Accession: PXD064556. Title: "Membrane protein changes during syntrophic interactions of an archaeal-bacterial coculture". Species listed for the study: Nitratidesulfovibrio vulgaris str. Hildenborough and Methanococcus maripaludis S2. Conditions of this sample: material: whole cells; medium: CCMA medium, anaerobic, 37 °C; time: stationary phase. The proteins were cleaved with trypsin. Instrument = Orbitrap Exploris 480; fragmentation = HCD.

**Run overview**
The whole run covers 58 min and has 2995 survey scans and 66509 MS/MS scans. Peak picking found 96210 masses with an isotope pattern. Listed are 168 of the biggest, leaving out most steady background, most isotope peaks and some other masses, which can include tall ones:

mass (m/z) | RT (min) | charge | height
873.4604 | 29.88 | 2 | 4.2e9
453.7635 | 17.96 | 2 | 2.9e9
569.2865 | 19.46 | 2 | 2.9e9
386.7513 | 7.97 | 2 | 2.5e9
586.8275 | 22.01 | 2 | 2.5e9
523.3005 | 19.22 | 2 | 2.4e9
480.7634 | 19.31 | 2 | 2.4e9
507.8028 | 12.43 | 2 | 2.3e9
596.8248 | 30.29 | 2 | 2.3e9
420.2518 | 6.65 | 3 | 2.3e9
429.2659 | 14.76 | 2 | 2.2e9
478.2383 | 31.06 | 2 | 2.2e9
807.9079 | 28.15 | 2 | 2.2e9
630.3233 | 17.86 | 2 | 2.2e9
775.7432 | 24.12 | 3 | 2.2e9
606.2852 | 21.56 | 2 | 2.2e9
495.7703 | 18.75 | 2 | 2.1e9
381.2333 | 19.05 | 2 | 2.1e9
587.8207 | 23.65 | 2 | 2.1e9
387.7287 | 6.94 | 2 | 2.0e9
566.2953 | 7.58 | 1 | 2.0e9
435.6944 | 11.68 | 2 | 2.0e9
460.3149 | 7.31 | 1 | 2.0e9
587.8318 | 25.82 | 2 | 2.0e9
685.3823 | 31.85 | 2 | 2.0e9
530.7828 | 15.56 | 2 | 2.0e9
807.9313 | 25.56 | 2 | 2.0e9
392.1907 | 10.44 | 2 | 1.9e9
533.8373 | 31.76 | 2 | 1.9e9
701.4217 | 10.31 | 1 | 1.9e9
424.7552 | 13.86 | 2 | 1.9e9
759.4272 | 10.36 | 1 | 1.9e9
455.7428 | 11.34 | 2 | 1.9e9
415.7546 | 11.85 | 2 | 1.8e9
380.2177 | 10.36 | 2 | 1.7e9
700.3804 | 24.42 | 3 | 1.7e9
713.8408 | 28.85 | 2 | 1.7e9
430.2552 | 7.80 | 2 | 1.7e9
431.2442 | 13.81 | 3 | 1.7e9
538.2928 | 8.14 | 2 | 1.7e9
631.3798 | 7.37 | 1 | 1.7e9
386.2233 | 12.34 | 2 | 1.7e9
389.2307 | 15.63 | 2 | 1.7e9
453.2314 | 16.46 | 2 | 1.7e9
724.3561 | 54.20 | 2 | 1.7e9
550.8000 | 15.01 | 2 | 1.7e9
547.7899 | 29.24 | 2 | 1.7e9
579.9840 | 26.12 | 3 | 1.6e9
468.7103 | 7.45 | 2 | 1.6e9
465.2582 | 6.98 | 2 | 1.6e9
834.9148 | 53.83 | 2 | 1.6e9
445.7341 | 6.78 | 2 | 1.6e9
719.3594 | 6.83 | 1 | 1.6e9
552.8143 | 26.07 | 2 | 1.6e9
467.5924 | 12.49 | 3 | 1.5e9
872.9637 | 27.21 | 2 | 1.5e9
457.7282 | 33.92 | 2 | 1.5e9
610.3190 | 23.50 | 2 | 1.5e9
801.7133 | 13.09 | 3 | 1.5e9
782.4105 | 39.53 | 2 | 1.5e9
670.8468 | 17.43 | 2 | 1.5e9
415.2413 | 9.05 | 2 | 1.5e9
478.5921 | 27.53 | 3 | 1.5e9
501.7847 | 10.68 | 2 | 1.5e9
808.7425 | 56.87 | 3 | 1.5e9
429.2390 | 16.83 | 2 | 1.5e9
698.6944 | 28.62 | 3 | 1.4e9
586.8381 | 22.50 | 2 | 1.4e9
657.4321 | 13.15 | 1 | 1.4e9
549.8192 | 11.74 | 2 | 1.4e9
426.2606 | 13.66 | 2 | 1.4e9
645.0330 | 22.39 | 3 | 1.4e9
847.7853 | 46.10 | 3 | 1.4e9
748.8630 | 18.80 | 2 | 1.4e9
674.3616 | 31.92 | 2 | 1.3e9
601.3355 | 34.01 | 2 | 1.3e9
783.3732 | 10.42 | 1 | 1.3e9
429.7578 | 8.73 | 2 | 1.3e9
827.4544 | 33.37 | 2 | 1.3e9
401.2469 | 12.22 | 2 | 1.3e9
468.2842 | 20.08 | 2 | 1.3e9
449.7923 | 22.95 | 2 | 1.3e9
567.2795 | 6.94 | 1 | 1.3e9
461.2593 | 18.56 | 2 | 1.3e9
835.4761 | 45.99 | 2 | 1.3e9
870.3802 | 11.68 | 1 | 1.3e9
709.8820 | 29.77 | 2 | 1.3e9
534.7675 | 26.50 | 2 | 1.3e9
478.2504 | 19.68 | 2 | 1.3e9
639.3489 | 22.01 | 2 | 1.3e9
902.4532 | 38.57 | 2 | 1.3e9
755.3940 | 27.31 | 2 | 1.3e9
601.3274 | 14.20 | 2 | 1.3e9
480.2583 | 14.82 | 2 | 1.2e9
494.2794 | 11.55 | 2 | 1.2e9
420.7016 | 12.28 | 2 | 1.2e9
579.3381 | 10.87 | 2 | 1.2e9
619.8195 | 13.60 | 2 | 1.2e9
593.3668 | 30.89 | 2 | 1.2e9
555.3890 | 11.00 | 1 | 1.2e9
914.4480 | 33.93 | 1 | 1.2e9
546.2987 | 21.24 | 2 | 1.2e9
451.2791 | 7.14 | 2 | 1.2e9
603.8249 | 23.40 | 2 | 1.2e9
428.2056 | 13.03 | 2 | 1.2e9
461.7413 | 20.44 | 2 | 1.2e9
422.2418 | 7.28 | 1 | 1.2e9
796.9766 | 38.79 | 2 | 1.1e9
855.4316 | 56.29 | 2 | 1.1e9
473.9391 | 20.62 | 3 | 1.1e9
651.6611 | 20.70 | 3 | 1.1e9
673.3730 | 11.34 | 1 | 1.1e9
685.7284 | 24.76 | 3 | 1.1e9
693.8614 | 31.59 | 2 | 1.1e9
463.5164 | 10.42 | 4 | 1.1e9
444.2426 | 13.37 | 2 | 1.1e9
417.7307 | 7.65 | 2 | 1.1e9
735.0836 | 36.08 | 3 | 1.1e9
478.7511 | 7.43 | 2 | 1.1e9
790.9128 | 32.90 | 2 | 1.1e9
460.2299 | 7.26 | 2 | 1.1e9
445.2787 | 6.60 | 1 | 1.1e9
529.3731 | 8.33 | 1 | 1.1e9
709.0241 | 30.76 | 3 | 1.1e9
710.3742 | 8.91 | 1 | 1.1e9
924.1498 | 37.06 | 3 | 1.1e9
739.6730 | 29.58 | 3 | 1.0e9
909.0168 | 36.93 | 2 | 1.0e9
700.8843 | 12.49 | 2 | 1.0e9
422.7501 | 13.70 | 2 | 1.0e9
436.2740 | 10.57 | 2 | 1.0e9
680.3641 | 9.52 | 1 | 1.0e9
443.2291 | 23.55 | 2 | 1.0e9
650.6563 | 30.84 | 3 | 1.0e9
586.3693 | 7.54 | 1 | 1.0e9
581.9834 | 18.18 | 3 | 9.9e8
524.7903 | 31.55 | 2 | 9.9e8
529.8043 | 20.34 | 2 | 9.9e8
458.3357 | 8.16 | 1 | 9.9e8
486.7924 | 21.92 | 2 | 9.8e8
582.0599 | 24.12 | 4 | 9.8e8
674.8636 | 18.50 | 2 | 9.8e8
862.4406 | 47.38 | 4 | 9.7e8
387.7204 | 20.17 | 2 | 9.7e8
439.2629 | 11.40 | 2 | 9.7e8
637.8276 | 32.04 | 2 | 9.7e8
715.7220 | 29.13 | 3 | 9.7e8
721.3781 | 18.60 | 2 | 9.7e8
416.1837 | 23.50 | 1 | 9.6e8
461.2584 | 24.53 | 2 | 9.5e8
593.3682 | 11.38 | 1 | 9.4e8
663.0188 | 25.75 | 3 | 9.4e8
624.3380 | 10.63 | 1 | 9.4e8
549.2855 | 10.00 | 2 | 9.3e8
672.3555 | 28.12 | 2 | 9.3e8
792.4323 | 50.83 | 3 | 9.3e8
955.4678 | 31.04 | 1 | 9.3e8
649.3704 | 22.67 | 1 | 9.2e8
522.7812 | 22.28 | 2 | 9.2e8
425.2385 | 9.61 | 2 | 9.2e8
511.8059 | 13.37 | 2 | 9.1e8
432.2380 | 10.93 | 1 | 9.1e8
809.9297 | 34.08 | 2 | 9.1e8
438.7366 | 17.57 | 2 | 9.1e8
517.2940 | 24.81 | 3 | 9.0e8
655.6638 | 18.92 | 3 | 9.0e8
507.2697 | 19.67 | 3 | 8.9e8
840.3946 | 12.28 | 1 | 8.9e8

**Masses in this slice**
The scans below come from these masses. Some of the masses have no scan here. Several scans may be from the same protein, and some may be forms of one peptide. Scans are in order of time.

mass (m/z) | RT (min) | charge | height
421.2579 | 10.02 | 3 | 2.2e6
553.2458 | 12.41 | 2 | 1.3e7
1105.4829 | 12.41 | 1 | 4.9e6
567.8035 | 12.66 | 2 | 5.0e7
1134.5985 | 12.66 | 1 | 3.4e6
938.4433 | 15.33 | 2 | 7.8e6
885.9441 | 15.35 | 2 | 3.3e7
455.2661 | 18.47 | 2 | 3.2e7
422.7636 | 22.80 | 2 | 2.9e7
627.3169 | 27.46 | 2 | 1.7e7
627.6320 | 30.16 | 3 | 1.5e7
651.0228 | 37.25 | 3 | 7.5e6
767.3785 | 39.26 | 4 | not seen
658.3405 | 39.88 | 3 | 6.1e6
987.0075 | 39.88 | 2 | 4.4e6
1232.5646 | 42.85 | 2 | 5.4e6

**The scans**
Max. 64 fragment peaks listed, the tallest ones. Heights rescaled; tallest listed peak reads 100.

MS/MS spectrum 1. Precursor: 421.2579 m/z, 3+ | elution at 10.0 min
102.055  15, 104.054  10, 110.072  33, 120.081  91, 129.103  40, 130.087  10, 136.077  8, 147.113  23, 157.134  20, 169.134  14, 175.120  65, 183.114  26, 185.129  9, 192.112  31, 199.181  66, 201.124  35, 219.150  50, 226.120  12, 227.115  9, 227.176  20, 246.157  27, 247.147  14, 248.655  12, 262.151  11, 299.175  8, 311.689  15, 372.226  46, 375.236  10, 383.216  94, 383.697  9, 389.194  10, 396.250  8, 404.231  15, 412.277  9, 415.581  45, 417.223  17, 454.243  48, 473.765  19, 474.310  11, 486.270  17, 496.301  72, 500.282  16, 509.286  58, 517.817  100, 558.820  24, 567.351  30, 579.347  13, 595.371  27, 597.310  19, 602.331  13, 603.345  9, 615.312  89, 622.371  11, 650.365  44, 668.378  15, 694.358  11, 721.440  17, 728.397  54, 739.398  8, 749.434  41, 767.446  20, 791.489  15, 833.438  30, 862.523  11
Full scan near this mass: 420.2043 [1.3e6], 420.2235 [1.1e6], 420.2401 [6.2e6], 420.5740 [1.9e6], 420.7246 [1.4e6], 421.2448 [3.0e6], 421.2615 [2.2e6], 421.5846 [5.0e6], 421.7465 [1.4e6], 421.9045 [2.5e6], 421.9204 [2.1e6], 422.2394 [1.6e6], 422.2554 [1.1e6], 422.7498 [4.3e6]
Peptide call: EVNKPVVIHAR
Certainty: high
Identified fragments:
a(1): 102.055
Imm-H: 110.072
y(1): 175.120
y(3)²⁺: 192.112
a(2): 201.124
y(2): 246.157
y(4)²⁺: 248.655
y(3): 383.216
y(7)²⁺: 396.250
p-NH3³⁺: 415.581
y(4): 496.301
b(9)-NH3²⁺: 500.282
y(5): 595.371
y(7): 791.489
Apparently also in the isolation window: LLENPQK [z=2] - y(1) 147.113, b(2) 227.176, y(3) 372.226, y(4) 486.270, y(5) 615.312, y(6) 728.397

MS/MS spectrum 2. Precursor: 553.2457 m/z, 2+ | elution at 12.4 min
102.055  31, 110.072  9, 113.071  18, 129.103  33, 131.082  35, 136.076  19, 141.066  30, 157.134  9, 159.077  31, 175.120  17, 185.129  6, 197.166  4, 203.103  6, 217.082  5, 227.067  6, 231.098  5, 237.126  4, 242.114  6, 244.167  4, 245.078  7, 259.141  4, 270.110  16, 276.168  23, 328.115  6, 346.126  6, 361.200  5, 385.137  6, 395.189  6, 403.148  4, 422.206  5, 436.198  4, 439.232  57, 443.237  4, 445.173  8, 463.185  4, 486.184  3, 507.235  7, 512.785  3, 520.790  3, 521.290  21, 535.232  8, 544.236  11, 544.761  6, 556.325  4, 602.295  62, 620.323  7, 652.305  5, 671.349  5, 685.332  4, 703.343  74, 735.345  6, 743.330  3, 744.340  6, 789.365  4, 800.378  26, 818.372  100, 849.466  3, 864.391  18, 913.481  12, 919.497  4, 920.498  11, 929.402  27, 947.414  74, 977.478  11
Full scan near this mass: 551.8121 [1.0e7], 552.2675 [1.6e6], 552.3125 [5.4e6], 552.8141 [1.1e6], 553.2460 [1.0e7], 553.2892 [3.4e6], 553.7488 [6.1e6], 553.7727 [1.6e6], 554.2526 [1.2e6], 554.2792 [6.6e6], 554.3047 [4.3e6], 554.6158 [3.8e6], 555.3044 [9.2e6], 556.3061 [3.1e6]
Peptide call: GTEDTYYTR
Certainty: very high
Identified fragments:
Imm-E: 102.055
a(2): 131.082
Imm-Y: 136.076
b(2)-H2O: 141.066
b(2): 159.077
y(1): 175.120
int TE-CO: 203.103
int DT: 217.082
int ED-H2O: 227.067
int TE: 231.098
int ED: 245.078
y(2)-NH3: 259.141
b(3)-H2O: 270.110
y(2): 276.168
int TED-H2O: 328.115
int TED: 346.126
b(4)-H2O: 385.137
b(4): 403.148
y(3)-NH3: 422.206
y(3): 439.232
b(5)-H2O: 486.184
p-H2O²⁺: 544.236
y(4): 602.295
y(5)-H2O: 685.332
y(5): 703.343
y(6): 818.372
y(7)-H2O: 929.402
y(7): 947.414
Apparently also in the isolation window: KLEDLAGM(ox)GR [z=2] - y(4) 436.198, y(5) 507.235, y(6) 620.323, y(7) 735.345, y(8) 864.391, y(9) 977.478

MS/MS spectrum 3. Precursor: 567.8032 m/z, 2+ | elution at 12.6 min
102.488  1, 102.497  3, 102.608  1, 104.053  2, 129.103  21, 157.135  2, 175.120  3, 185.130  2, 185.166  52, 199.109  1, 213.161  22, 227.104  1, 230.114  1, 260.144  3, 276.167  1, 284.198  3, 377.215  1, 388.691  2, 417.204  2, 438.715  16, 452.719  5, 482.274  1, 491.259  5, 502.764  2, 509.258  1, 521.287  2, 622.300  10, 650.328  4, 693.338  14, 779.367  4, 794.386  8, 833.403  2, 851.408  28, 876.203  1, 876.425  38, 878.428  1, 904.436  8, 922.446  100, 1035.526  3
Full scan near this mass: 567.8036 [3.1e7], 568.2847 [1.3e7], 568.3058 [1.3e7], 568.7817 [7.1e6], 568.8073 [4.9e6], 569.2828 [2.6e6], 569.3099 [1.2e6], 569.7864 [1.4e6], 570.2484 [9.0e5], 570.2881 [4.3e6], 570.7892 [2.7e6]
Peptide call: VIAGTAMNTTR
Certainty: very high
Identified fragments:
Imm-M: 104.053
int IA-CO: 157.135
y(1): 175.120
int IA: 185.130
a(2): 185.166
b(2): 213.161
int AGT: 230.114
y(2): 276.167
b(3): 284.198
y(3): 377.215
y(7)-H2O²⁺: 388.691
y(8)-H2O²⁺: 417.204
y(9)-H2O²⁺: 452.719
y(4): 491.259
y(10)-H2O²⁺: 509.258
y(5): 622.300
y(6): 693.338
y(7): 794.386
y(8)-H2O: 833.403
y(8): 851.408
y(9)-H2O: 904.436
y(9): 922.446
y(10): 1035.526
Apparently also in the isolation window: MKPEEFAQR [z=2] - b(2) 260.144, y(4) 521.287, y(5) 650.328, y(6) 779.367, y(7) 876.425

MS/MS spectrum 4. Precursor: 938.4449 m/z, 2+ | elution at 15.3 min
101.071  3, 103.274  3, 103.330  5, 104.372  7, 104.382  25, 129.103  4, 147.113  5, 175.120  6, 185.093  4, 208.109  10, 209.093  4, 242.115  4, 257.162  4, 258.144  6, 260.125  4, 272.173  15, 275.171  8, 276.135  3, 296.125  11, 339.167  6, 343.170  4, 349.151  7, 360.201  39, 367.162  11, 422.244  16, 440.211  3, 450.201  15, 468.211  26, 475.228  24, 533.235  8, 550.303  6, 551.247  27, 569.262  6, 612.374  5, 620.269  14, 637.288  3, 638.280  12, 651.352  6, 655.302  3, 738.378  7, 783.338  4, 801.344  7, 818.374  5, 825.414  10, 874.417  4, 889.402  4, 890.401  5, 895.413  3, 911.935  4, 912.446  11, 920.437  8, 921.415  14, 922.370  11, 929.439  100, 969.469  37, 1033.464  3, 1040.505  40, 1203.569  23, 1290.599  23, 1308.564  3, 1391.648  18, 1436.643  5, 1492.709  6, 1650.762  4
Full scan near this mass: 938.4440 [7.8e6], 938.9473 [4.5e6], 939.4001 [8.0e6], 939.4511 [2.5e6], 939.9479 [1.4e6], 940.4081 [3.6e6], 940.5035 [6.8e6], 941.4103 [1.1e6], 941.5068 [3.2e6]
Peptide call: QPSATTSYAGSSSTQFQK
Certainty: very high
Identified fragments:
a(1): 101.071
y(1)-H2O: 129.103
y(1): 147.113
int PS: 185.093
b(2)-H2O: 208.109
b(2)-NH3: 209.093
int SAT-H2O: 242.115
y(2)-H2O: 257.162
y(2)-NH3: 258.144
int SAT: 260.125
y(2): 275.171
int QF: 276.135
b(3)-NH3: 296.125
b(4)-NH3: 367.162
y(3): 422.244
b(5)-NH3: 468.211
y(4): 550.303
b(6)-NH3: 569.262
y(12)-NH3²⁺: 637.288
y(5): 651.352
b(7)-H2O: 655.302
y(6): 738.378
b(8)-H2O: 818.374
y(7): 825.414
y(17)²⁺: 874.417
b(9)-H2O: 889.402
b(9)-NH3: 890.401
y(8)-NH3: 895.413
y(8): 912.446
p-H2O²⁺: 929.439
y(9): 969.469
b(11)-H2O: 1033.464
y(10): 1040.505
y(11): 1203.569
y(12): 1290.599
b(14)-H2O: 1308.564
y(13): 1391.648
b(15)-H2O: 1436.643
y(14): 1492.709
y(16): 1650.762

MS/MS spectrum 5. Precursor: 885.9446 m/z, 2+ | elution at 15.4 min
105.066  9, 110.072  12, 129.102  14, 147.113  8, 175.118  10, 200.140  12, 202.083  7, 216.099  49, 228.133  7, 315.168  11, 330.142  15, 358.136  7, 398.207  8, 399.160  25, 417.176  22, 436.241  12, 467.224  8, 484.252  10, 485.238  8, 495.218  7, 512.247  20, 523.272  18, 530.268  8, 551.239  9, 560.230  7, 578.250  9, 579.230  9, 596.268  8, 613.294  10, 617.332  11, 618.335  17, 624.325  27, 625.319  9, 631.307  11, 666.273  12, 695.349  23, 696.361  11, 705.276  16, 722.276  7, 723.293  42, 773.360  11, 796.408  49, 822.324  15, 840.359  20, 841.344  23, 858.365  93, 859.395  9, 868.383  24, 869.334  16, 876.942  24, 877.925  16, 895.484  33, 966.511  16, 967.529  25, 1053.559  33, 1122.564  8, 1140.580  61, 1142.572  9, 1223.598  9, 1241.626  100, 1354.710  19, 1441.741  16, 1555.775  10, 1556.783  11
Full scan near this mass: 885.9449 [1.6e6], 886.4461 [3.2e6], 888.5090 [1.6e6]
Peptide call: SQNSLTSSAVTATSTTSK
Certainty: very high
Identified fragments:
y(1)-H2O: 129.102
y(1): 147.113
int NS: 202.083
b(2): 216.099
int NSL: 315.168
b(3): 330.142
b(4)-H2O: 399.160
b(4): 417.176
y(4): 436.241
b(5)-H2O: 512.247
y(5): 523.272
b(6)-H2O: 613.294
y(6): 624.325
b(6): 631.307
y(8): 796.408
p-H2O²⁺: 876.942
y(9): 895.484
y(10): 966.511
y(11): 1053.559
y(12)-H2O: 1122.564
y(12): 1140.580
y(13): 1241.626
y(14): 1354.710
y(15): 1441.741
y(16): 1555.775
y(16) 13C: 1556.783

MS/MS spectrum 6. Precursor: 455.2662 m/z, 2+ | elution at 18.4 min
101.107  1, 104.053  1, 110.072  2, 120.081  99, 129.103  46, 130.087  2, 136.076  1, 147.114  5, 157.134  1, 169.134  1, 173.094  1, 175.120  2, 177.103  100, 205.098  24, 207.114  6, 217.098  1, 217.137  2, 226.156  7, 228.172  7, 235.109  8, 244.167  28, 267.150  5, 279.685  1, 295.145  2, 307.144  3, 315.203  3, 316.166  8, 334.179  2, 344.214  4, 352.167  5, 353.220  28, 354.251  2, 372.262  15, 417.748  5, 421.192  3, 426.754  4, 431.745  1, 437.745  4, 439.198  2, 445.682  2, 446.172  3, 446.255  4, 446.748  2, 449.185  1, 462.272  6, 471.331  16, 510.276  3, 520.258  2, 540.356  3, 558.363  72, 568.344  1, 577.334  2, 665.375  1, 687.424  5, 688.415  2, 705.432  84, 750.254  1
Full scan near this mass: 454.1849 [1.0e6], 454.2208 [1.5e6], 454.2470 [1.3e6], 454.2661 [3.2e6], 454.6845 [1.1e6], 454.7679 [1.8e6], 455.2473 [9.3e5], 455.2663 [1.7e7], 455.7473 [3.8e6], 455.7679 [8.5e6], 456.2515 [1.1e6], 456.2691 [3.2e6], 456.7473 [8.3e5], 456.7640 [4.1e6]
Peptide call: GFFSVKPK
Certainty: very high
Identified fragments:
Imm-K: 101.107
Imm-F: 120.081
y(1)-H2O: 129.103
y(1)-NH3: 130.087
y(1): 147.114
a(2): 177.103
b(2): 205.098
int FS-CO: 207.114
int FS-H2O: 217.098
y(2)-H2O: 226.156
int VK: 228.172
int FS: 235.109
y(2): 244.167
int FF-CO: 267.150
y(5)²⁺: 279.685
int FF: 295.145
int SVK: 315.203
int FSV-H2O: 316.166
int FSV: 334.179
y(6)-H2O²⁺: 344.214
b(3): 352.167
y(6)²⁺: 353.220
y(3)-H2O: 354.251
y(3): 372.262
y(7)-H2O²⁺: 417.748
b(4)-H2O: 421.192
y(7)²⁺: 426.754
b(4): 439.198
p-H2O²⁺: 446.255
p-NH3²⁺: 446.748
int FSVK: 462.272
y(4): 471.331
b(5)-H2O: 520.258
y(5)-H2O: 540.356
y(5): 558.363
y(6)-H2O: 687.424
y(6): 705.432

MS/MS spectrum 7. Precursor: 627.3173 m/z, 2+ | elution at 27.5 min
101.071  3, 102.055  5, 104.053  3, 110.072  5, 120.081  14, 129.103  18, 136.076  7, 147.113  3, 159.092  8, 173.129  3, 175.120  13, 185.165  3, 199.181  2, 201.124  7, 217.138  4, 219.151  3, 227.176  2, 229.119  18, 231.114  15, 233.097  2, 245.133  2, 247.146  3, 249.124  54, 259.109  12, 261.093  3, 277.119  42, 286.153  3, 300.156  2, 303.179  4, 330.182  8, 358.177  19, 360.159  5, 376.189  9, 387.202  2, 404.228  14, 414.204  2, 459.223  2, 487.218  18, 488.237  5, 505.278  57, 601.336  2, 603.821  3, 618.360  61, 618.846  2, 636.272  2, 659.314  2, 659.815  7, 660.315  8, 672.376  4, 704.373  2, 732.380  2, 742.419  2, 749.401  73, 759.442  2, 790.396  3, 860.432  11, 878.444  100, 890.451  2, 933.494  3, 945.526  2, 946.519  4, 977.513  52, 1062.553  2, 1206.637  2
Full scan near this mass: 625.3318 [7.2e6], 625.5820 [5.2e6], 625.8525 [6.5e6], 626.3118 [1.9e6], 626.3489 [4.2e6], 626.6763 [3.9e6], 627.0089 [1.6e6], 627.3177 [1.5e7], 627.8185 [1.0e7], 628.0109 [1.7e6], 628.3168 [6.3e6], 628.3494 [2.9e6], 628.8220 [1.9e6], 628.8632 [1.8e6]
Peptide call: EFVEMITTQR
Certainty: very high
Identified fragments:
Imm-Q: 101.071
a(1): 102.055
Imm-M: 104.053
Imm-F: 120.081
y(1): 175.120
int VE-CO: 201.124
int MI-CO: 217.138
int FV-CO: 219.151
int VE: 229.119
int EM-CO: 233.097
int MI: 245.133
int FV: 247.146
a(2): 249.124
b(2)-H2O: 259.109
int EM: 261.093
b(2): 277.119
y(2)-NH3: 286.153
y(2): 303.179
b(3)-H2O: 358.177
int VEM: 360.159
b(3): 376.189
y(3)-NH3: 387.202
y(3): 404.228
b(4)-H2O: 487.218
y(4): 505.278
y(5)-NH3: 601.336
y(5): 618.360
b(5): 636.272
y(6)-NH3: 732.380
y(6): 749.401
y(7)-H2O: 860.432
y(7): 878.444
y(8): 977.513

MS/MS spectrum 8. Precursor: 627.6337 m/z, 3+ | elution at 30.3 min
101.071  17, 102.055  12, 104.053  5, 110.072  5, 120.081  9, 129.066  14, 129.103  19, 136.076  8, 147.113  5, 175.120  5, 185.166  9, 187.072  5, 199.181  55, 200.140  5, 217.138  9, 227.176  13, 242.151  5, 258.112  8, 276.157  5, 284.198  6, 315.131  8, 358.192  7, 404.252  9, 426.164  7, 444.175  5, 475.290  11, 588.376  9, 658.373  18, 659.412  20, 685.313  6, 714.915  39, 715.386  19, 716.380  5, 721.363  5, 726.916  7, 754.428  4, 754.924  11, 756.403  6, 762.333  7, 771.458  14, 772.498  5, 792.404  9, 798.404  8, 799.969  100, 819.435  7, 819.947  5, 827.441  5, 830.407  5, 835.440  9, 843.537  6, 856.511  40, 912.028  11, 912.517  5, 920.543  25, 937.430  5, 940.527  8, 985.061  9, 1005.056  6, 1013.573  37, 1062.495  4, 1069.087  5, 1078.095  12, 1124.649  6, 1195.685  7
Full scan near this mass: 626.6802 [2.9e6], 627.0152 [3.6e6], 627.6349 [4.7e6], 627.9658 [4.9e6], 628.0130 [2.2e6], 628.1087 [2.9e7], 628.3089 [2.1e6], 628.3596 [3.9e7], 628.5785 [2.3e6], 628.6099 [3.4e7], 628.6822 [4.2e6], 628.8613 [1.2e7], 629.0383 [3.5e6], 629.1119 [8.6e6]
Peptide call: QWEYIVTMDPAEDKR
Certainty: high
Identified fragments:
a(1): 101.071
Imm-E: 102.055
Imm-M: 104.053
Imm-Y: 136.076
y(1): 175.120
y(6)²⁺: 358.192
y(6): 715.386
y(7): 830.407
y(9): 1062.495
Apparently also in the isolation window: LIGAEGEQLGIISRNDAIALAKEK [z=4] - y(1) 147.113, b(2) 227.176, y(2) 276.157, b(3) 284.198, y(3) 404.252, y(4) 475.290, y(5) 588.376, y(6) 659.412, y(7) 772.498, b(8) 798.404, y(8) 843.537

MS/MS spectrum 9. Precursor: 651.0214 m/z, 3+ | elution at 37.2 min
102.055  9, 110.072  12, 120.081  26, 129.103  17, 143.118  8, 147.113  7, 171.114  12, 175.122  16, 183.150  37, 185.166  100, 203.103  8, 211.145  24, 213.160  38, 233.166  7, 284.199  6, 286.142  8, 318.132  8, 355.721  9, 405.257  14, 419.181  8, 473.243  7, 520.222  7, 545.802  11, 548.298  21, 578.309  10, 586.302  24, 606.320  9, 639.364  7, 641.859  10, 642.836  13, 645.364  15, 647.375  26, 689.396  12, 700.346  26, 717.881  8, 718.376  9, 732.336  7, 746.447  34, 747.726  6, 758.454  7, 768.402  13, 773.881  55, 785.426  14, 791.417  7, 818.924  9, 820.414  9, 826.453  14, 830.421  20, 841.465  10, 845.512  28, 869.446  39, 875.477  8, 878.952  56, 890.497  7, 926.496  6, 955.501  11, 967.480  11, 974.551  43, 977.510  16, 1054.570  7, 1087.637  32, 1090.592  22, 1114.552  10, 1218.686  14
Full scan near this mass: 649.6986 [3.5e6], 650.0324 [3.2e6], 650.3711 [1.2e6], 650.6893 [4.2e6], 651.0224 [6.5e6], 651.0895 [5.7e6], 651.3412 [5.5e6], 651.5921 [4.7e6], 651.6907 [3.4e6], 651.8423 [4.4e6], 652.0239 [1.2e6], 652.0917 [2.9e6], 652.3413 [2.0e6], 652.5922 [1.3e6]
Peptide call: VITTTDTMLEVVVNMKR picked at isotope +1
Certainty: very high
Identified fragments:
Imm-E: 102.055
y(1): 175.122
a(2): 185.166
b(2): 213.160
int TTD: 318.132
int TTTD: 419.181
int MLEV: 473.243
y(4): 548.298
y(5): 647.375
y(12)²⁺: 717.881
y(12)²⁺ 13C: 718.376
y(6): 746.447
y(13)²⁺: 768.402
y(14)²⁺: 818.924
y(7): 845.512
y(15)²⁺: 869.446
y(8): 974.551
y(9): 1087.637
y(10): 1218.686

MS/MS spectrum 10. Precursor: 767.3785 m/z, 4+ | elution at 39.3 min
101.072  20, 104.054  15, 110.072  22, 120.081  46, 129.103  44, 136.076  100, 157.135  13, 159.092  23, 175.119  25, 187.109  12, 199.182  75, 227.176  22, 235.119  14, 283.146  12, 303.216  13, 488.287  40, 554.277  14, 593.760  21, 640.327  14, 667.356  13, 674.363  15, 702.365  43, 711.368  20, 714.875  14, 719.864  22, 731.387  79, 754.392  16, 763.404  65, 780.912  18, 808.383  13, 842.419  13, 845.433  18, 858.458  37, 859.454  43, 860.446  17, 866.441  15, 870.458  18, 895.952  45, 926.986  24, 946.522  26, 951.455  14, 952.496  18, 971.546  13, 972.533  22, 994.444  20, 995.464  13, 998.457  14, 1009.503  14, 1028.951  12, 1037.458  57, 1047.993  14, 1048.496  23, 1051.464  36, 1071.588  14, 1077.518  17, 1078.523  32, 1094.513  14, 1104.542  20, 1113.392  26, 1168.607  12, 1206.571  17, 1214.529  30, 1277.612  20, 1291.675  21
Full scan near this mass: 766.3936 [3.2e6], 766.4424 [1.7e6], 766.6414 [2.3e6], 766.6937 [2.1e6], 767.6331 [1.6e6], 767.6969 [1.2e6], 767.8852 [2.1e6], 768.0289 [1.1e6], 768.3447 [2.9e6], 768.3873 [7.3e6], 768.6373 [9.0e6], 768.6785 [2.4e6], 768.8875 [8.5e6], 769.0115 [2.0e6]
Peptide call: AGNFRFDADGYLVDPHGYVLQGWAIER
Certainty: very high
Identified fragments:
a(2): 101.072
Imm-H: 110.072
Imm-F: 120.081
Imm-Y: 136.076
Imm-W: 159.092
y(1): 175.119
int PH: 235.119
y(4): 488.287
int PHGYV: 554.277
int PHGYVL: 667.356
y(5): 674.363
y(12)²⁺: 714.875
y(6): 731.387
y(13)-H2O²⁺: 754.392
y(13)²⁺: 763.404
b(7): 808.383
y(7)-NH3: 842.419
y(7): 859.454
y(15)²⁺: 870.458
y(16)²⁺: 926.986
y(8): 972.533
b(9): 994.444
b(18)²⁺: 998.457
b(19)²⁺: 1047.993
b(19)²⁺ 13C: 1048.496
b(10): 1051.464
y(9): 1071.588
b(20)²⁺: 1104.542
b(11): 1214.529
y(11): 1291.675

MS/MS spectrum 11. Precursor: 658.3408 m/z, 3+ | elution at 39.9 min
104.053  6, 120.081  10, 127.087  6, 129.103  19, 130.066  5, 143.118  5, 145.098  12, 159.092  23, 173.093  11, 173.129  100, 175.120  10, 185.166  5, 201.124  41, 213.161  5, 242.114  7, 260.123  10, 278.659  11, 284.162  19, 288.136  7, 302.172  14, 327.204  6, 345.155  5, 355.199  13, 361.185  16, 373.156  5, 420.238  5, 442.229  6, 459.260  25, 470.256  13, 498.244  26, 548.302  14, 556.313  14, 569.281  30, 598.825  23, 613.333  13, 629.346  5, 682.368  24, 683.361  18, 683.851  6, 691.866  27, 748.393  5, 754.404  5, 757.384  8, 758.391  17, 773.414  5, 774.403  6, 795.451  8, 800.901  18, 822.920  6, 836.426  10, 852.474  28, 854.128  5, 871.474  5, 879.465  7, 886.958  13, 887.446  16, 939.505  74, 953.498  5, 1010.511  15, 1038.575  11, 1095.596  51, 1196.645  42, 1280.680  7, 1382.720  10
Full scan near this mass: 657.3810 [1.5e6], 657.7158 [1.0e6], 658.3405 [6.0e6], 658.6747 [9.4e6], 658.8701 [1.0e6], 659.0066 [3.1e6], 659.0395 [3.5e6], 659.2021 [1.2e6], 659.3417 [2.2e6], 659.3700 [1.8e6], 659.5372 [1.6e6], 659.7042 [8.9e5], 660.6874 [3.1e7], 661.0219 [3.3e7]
Peptide call: SLTASMWTGVSGLLAHGER
Certainty: very high
Identified fragments:
Imm-M: 104.053
int TA-CO: 145.098
Imm-W: 159.092
int TA: 173.093
a(2): 173.129
y(1): 175.120
b(2): 201.124
int TAS-H2O: 242.114
int TAS: 260.123
b(3)-H2O: 284.162
int WT: 288.136
b(3): 302.172
int WTG: 345.155
b(4)-H2O: 355.199
y(3): 361.185
b(5)-H2O: 442.229
y(9)²⁺: 470.256
y(4): 498.244
y(11)²⁺: 548.302
y(5): 569.281
y(12)²⁺: 598.825
y(6): 682.368
y(13)²⁺: 691.866
y(14)²⁺: 757.384
y(7): 795.451
y(15)²⁺: 800.901
y(16)²⁺: 836.426
y(8): 852.474
y(9): 939.505
y(10): 1038.575
y(11): 1095.596
y(12): 1196.645
y(13): 1382.720

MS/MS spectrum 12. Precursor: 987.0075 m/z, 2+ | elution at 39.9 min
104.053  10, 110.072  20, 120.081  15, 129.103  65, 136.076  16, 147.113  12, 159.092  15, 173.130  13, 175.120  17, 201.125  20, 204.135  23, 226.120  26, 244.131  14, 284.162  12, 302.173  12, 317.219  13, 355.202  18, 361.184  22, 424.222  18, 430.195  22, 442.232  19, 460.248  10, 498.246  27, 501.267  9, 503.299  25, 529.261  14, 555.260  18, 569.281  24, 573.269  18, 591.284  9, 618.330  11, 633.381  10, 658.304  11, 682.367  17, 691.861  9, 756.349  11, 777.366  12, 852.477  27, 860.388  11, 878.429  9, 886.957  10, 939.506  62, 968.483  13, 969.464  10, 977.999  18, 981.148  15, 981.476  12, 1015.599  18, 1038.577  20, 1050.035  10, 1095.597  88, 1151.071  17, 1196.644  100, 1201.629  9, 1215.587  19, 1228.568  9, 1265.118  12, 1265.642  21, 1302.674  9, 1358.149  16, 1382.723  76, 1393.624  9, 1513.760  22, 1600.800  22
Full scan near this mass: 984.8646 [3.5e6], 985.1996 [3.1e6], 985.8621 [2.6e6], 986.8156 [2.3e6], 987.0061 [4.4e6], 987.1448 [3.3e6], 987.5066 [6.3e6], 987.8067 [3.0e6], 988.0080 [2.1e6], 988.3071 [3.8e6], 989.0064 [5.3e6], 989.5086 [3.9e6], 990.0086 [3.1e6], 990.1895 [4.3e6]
The same neutral mass as scan 11, at another charge and at about the same time. Shared peaks include scan 11's y(6), y(8), y(9), y(10), y(11), y(12), y(13) and y(13)²⁺.
Peptide call: SLTASMWTGVSGLLAHGER
Certainty: very high
Identified fragments:
Imm-M: 104.053
Imm-H: 110.072
Imm-W: 159.092
a(2): 173.130
y(1): 175.120
b(2): 201.125
int GVS-H2O: 226.120
int GVS: 244.131
b(3)-H2O: 284.162
b(3): 302.173
b(4)-H2O: 355.202
y(3): 361.184
b(5)-H2O: 442.232
b(5): 460.248
y(4): 498.246
y(5): 569.281
b(6)-H2O: 573.269
b(6): 591.284
y(6): 682.367
y(13)²⁺: 691.861
b(7): 777.366
y(8): 852.477
y(17)-NH3²⁺: 878.429
y(9): 939.506
p-H2O²⁺: 977.999
y(10): 1038.577
y(11): 1095.597
y(12): 1196.644
y(13): 1382.723
y(14): 1513.760
y(15): 1600.800

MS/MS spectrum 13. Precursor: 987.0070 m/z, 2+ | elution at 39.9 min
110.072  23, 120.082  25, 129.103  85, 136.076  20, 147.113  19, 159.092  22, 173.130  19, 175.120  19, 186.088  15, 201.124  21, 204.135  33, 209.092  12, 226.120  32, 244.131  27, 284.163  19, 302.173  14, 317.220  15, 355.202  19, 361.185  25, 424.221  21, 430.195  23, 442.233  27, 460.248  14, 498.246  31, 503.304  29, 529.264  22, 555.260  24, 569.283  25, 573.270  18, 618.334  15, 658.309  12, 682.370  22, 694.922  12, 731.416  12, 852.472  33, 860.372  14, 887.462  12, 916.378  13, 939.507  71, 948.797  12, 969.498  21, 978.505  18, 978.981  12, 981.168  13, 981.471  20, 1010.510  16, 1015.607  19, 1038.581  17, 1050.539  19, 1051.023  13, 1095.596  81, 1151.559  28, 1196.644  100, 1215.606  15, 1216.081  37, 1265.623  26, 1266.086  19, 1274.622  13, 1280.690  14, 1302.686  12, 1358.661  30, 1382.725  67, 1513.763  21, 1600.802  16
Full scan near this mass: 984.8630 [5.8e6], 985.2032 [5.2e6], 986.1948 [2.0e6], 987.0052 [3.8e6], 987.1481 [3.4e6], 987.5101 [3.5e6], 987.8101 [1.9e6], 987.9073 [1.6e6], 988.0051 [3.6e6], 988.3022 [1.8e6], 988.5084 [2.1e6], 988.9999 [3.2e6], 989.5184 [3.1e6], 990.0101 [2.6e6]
The same precursor as scan 12 and at about the same time. The peaks in common include that scan's y(8), y(9), y(10), y(11), y(12), y(13), y(14) and y(15).
Peptide call: SLTASMWTGVSGLLAHGER
Certainty: very high
Identified fragments:
Imm-H: 110.072
Imm-W: 159.092
a(2): 173.130
y(1): 175.120
b(2): 201.124
int GVS-H2O: 226.120
int GVS: 244.131
b(3)-H2O: 284.163
b(3): 302.173
b(4)-H2O: 355.202
y(3): 361.185
b(5)-H2O: 442.233
b(5): 460.248
y(4): 498.246
y(5): 569.283
b(6)-H2O: 573.270
y(6): 682.370
y(8): 852.472
y(9): 939.507
y(10): 1038.581
y(11): 1095.596
y(12): 1196.644
y(13): 1382.725
y(14): 1513.763
y(15): 1600.802

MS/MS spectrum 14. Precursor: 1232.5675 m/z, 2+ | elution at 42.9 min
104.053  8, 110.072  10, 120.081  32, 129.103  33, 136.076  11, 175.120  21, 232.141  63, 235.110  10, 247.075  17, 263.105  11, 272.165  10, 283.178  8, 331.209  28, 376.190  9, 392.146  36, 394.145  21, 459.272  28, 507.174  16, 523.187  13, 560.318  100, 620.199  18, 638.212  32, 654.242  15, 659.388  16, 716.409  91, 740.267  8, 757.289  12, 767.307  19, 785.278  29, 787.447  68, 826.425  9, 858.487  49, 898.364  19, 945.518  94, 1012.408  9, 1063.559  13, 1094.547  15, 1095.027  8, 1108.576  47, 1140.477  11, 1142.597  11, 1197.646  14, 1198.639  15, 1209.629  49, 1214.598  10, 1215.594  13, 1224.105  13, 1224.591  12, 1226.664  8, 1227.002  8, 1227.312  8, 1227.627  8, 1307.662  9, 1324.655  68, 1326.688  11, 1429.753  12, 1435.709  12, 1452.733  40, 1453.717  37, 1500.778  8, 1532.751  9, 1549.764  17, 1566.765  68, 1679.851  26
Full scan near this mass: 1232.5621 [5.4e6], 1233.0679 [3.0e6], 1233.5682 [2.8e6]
Peptide call: MDFEDFLNQDTYSAAGVTQVGR
Certainty: very high
Identified fragments:
Imm-M: 104.053
Imm-F: 120.081
Imm-Y: 136.076
y(1): 175.120
y(2): 232.141
int DF-CO: 235.110
b(2): 247.075
int DF: 263.105
y(3): 331.209
int DFL: 376.190
int DFE: 392.146
b(3): 394.145
y(4): 459.272
int DFED: 507.174
b(4): 523.187
y(5): 560.318
b(5)-H2O: 620.199
b(5): 638.212
y(6): 659.388
y(7): 716.409
a(6): 757.289
b(6): 785.278
y(8): 787.447
y(9): 858.487
b(7): 898.364
y(10): 945.518
b(8): 1012.408
y(11): 1108.576
b(9): 1140.477
y(12): 1209.629
y(13): 1324.655
y(14)-NH3: 1435.709
y(14): 1452.733
y(15): 1566.765
y(16): 1679.851

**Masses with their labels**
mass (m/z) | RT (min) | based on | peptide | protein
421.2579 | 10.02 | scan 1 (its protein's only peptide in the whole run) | EVNKPVVIHAR | TatD-related protein (Q6LWY4) (rests on one peptide)
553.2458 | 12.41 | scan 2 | GTEDTYYTR | flgE
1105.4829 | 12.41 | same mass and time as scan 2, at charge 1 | GTEDTYYTR | flgE
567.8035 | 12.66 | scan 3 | VIAGTAMNTTR | flgE
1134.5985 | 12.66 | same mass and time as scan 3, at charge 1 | VIAGTAMNTTR | flgE
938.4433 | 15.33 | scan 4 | QPSATTSYAGSSSTQFQK | flgE
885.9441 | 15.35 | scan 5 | SQNSLTSSAVTATSTTSK | flgE
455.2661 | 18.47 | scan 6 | GFFSVKPK | flgE
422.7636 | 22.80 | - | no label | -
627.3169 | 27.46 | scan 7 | EFVEMITTQR | flgE
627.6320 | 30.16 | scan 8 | QWEYIVTMDPAEDKR | flgE
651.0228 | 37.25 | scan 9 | VITTTDTMLEVVVNMKR picked at isotope +1 | flgE
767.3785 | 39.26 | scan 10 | AGNFRFDADGYLVDPHGYVLQGWAIER | flgE
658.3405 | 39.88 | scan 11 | SLTASMWTGVSGLLAHGER | flgE
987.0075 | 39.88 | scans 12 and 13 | SLTASMWTGVSGLLAHGER | flgE
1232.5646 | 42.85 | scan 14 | MDFEDFLNQDTYSAAGVTQVGR | flgE

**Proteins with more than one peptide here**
- Scans 2, 3, 4, 5, 6, 7, 8, 9, 10, 11, 12, 13 and 14: 11 peptides of Flagellar hook protein FlgE (flgE, Q72C41, Nitratidesulfovibrio vulgaris). These scans cover residues 2-20, 41-62, 93-154, 265-290, 423-440, 531-540 and 548-564 of its 564 residues.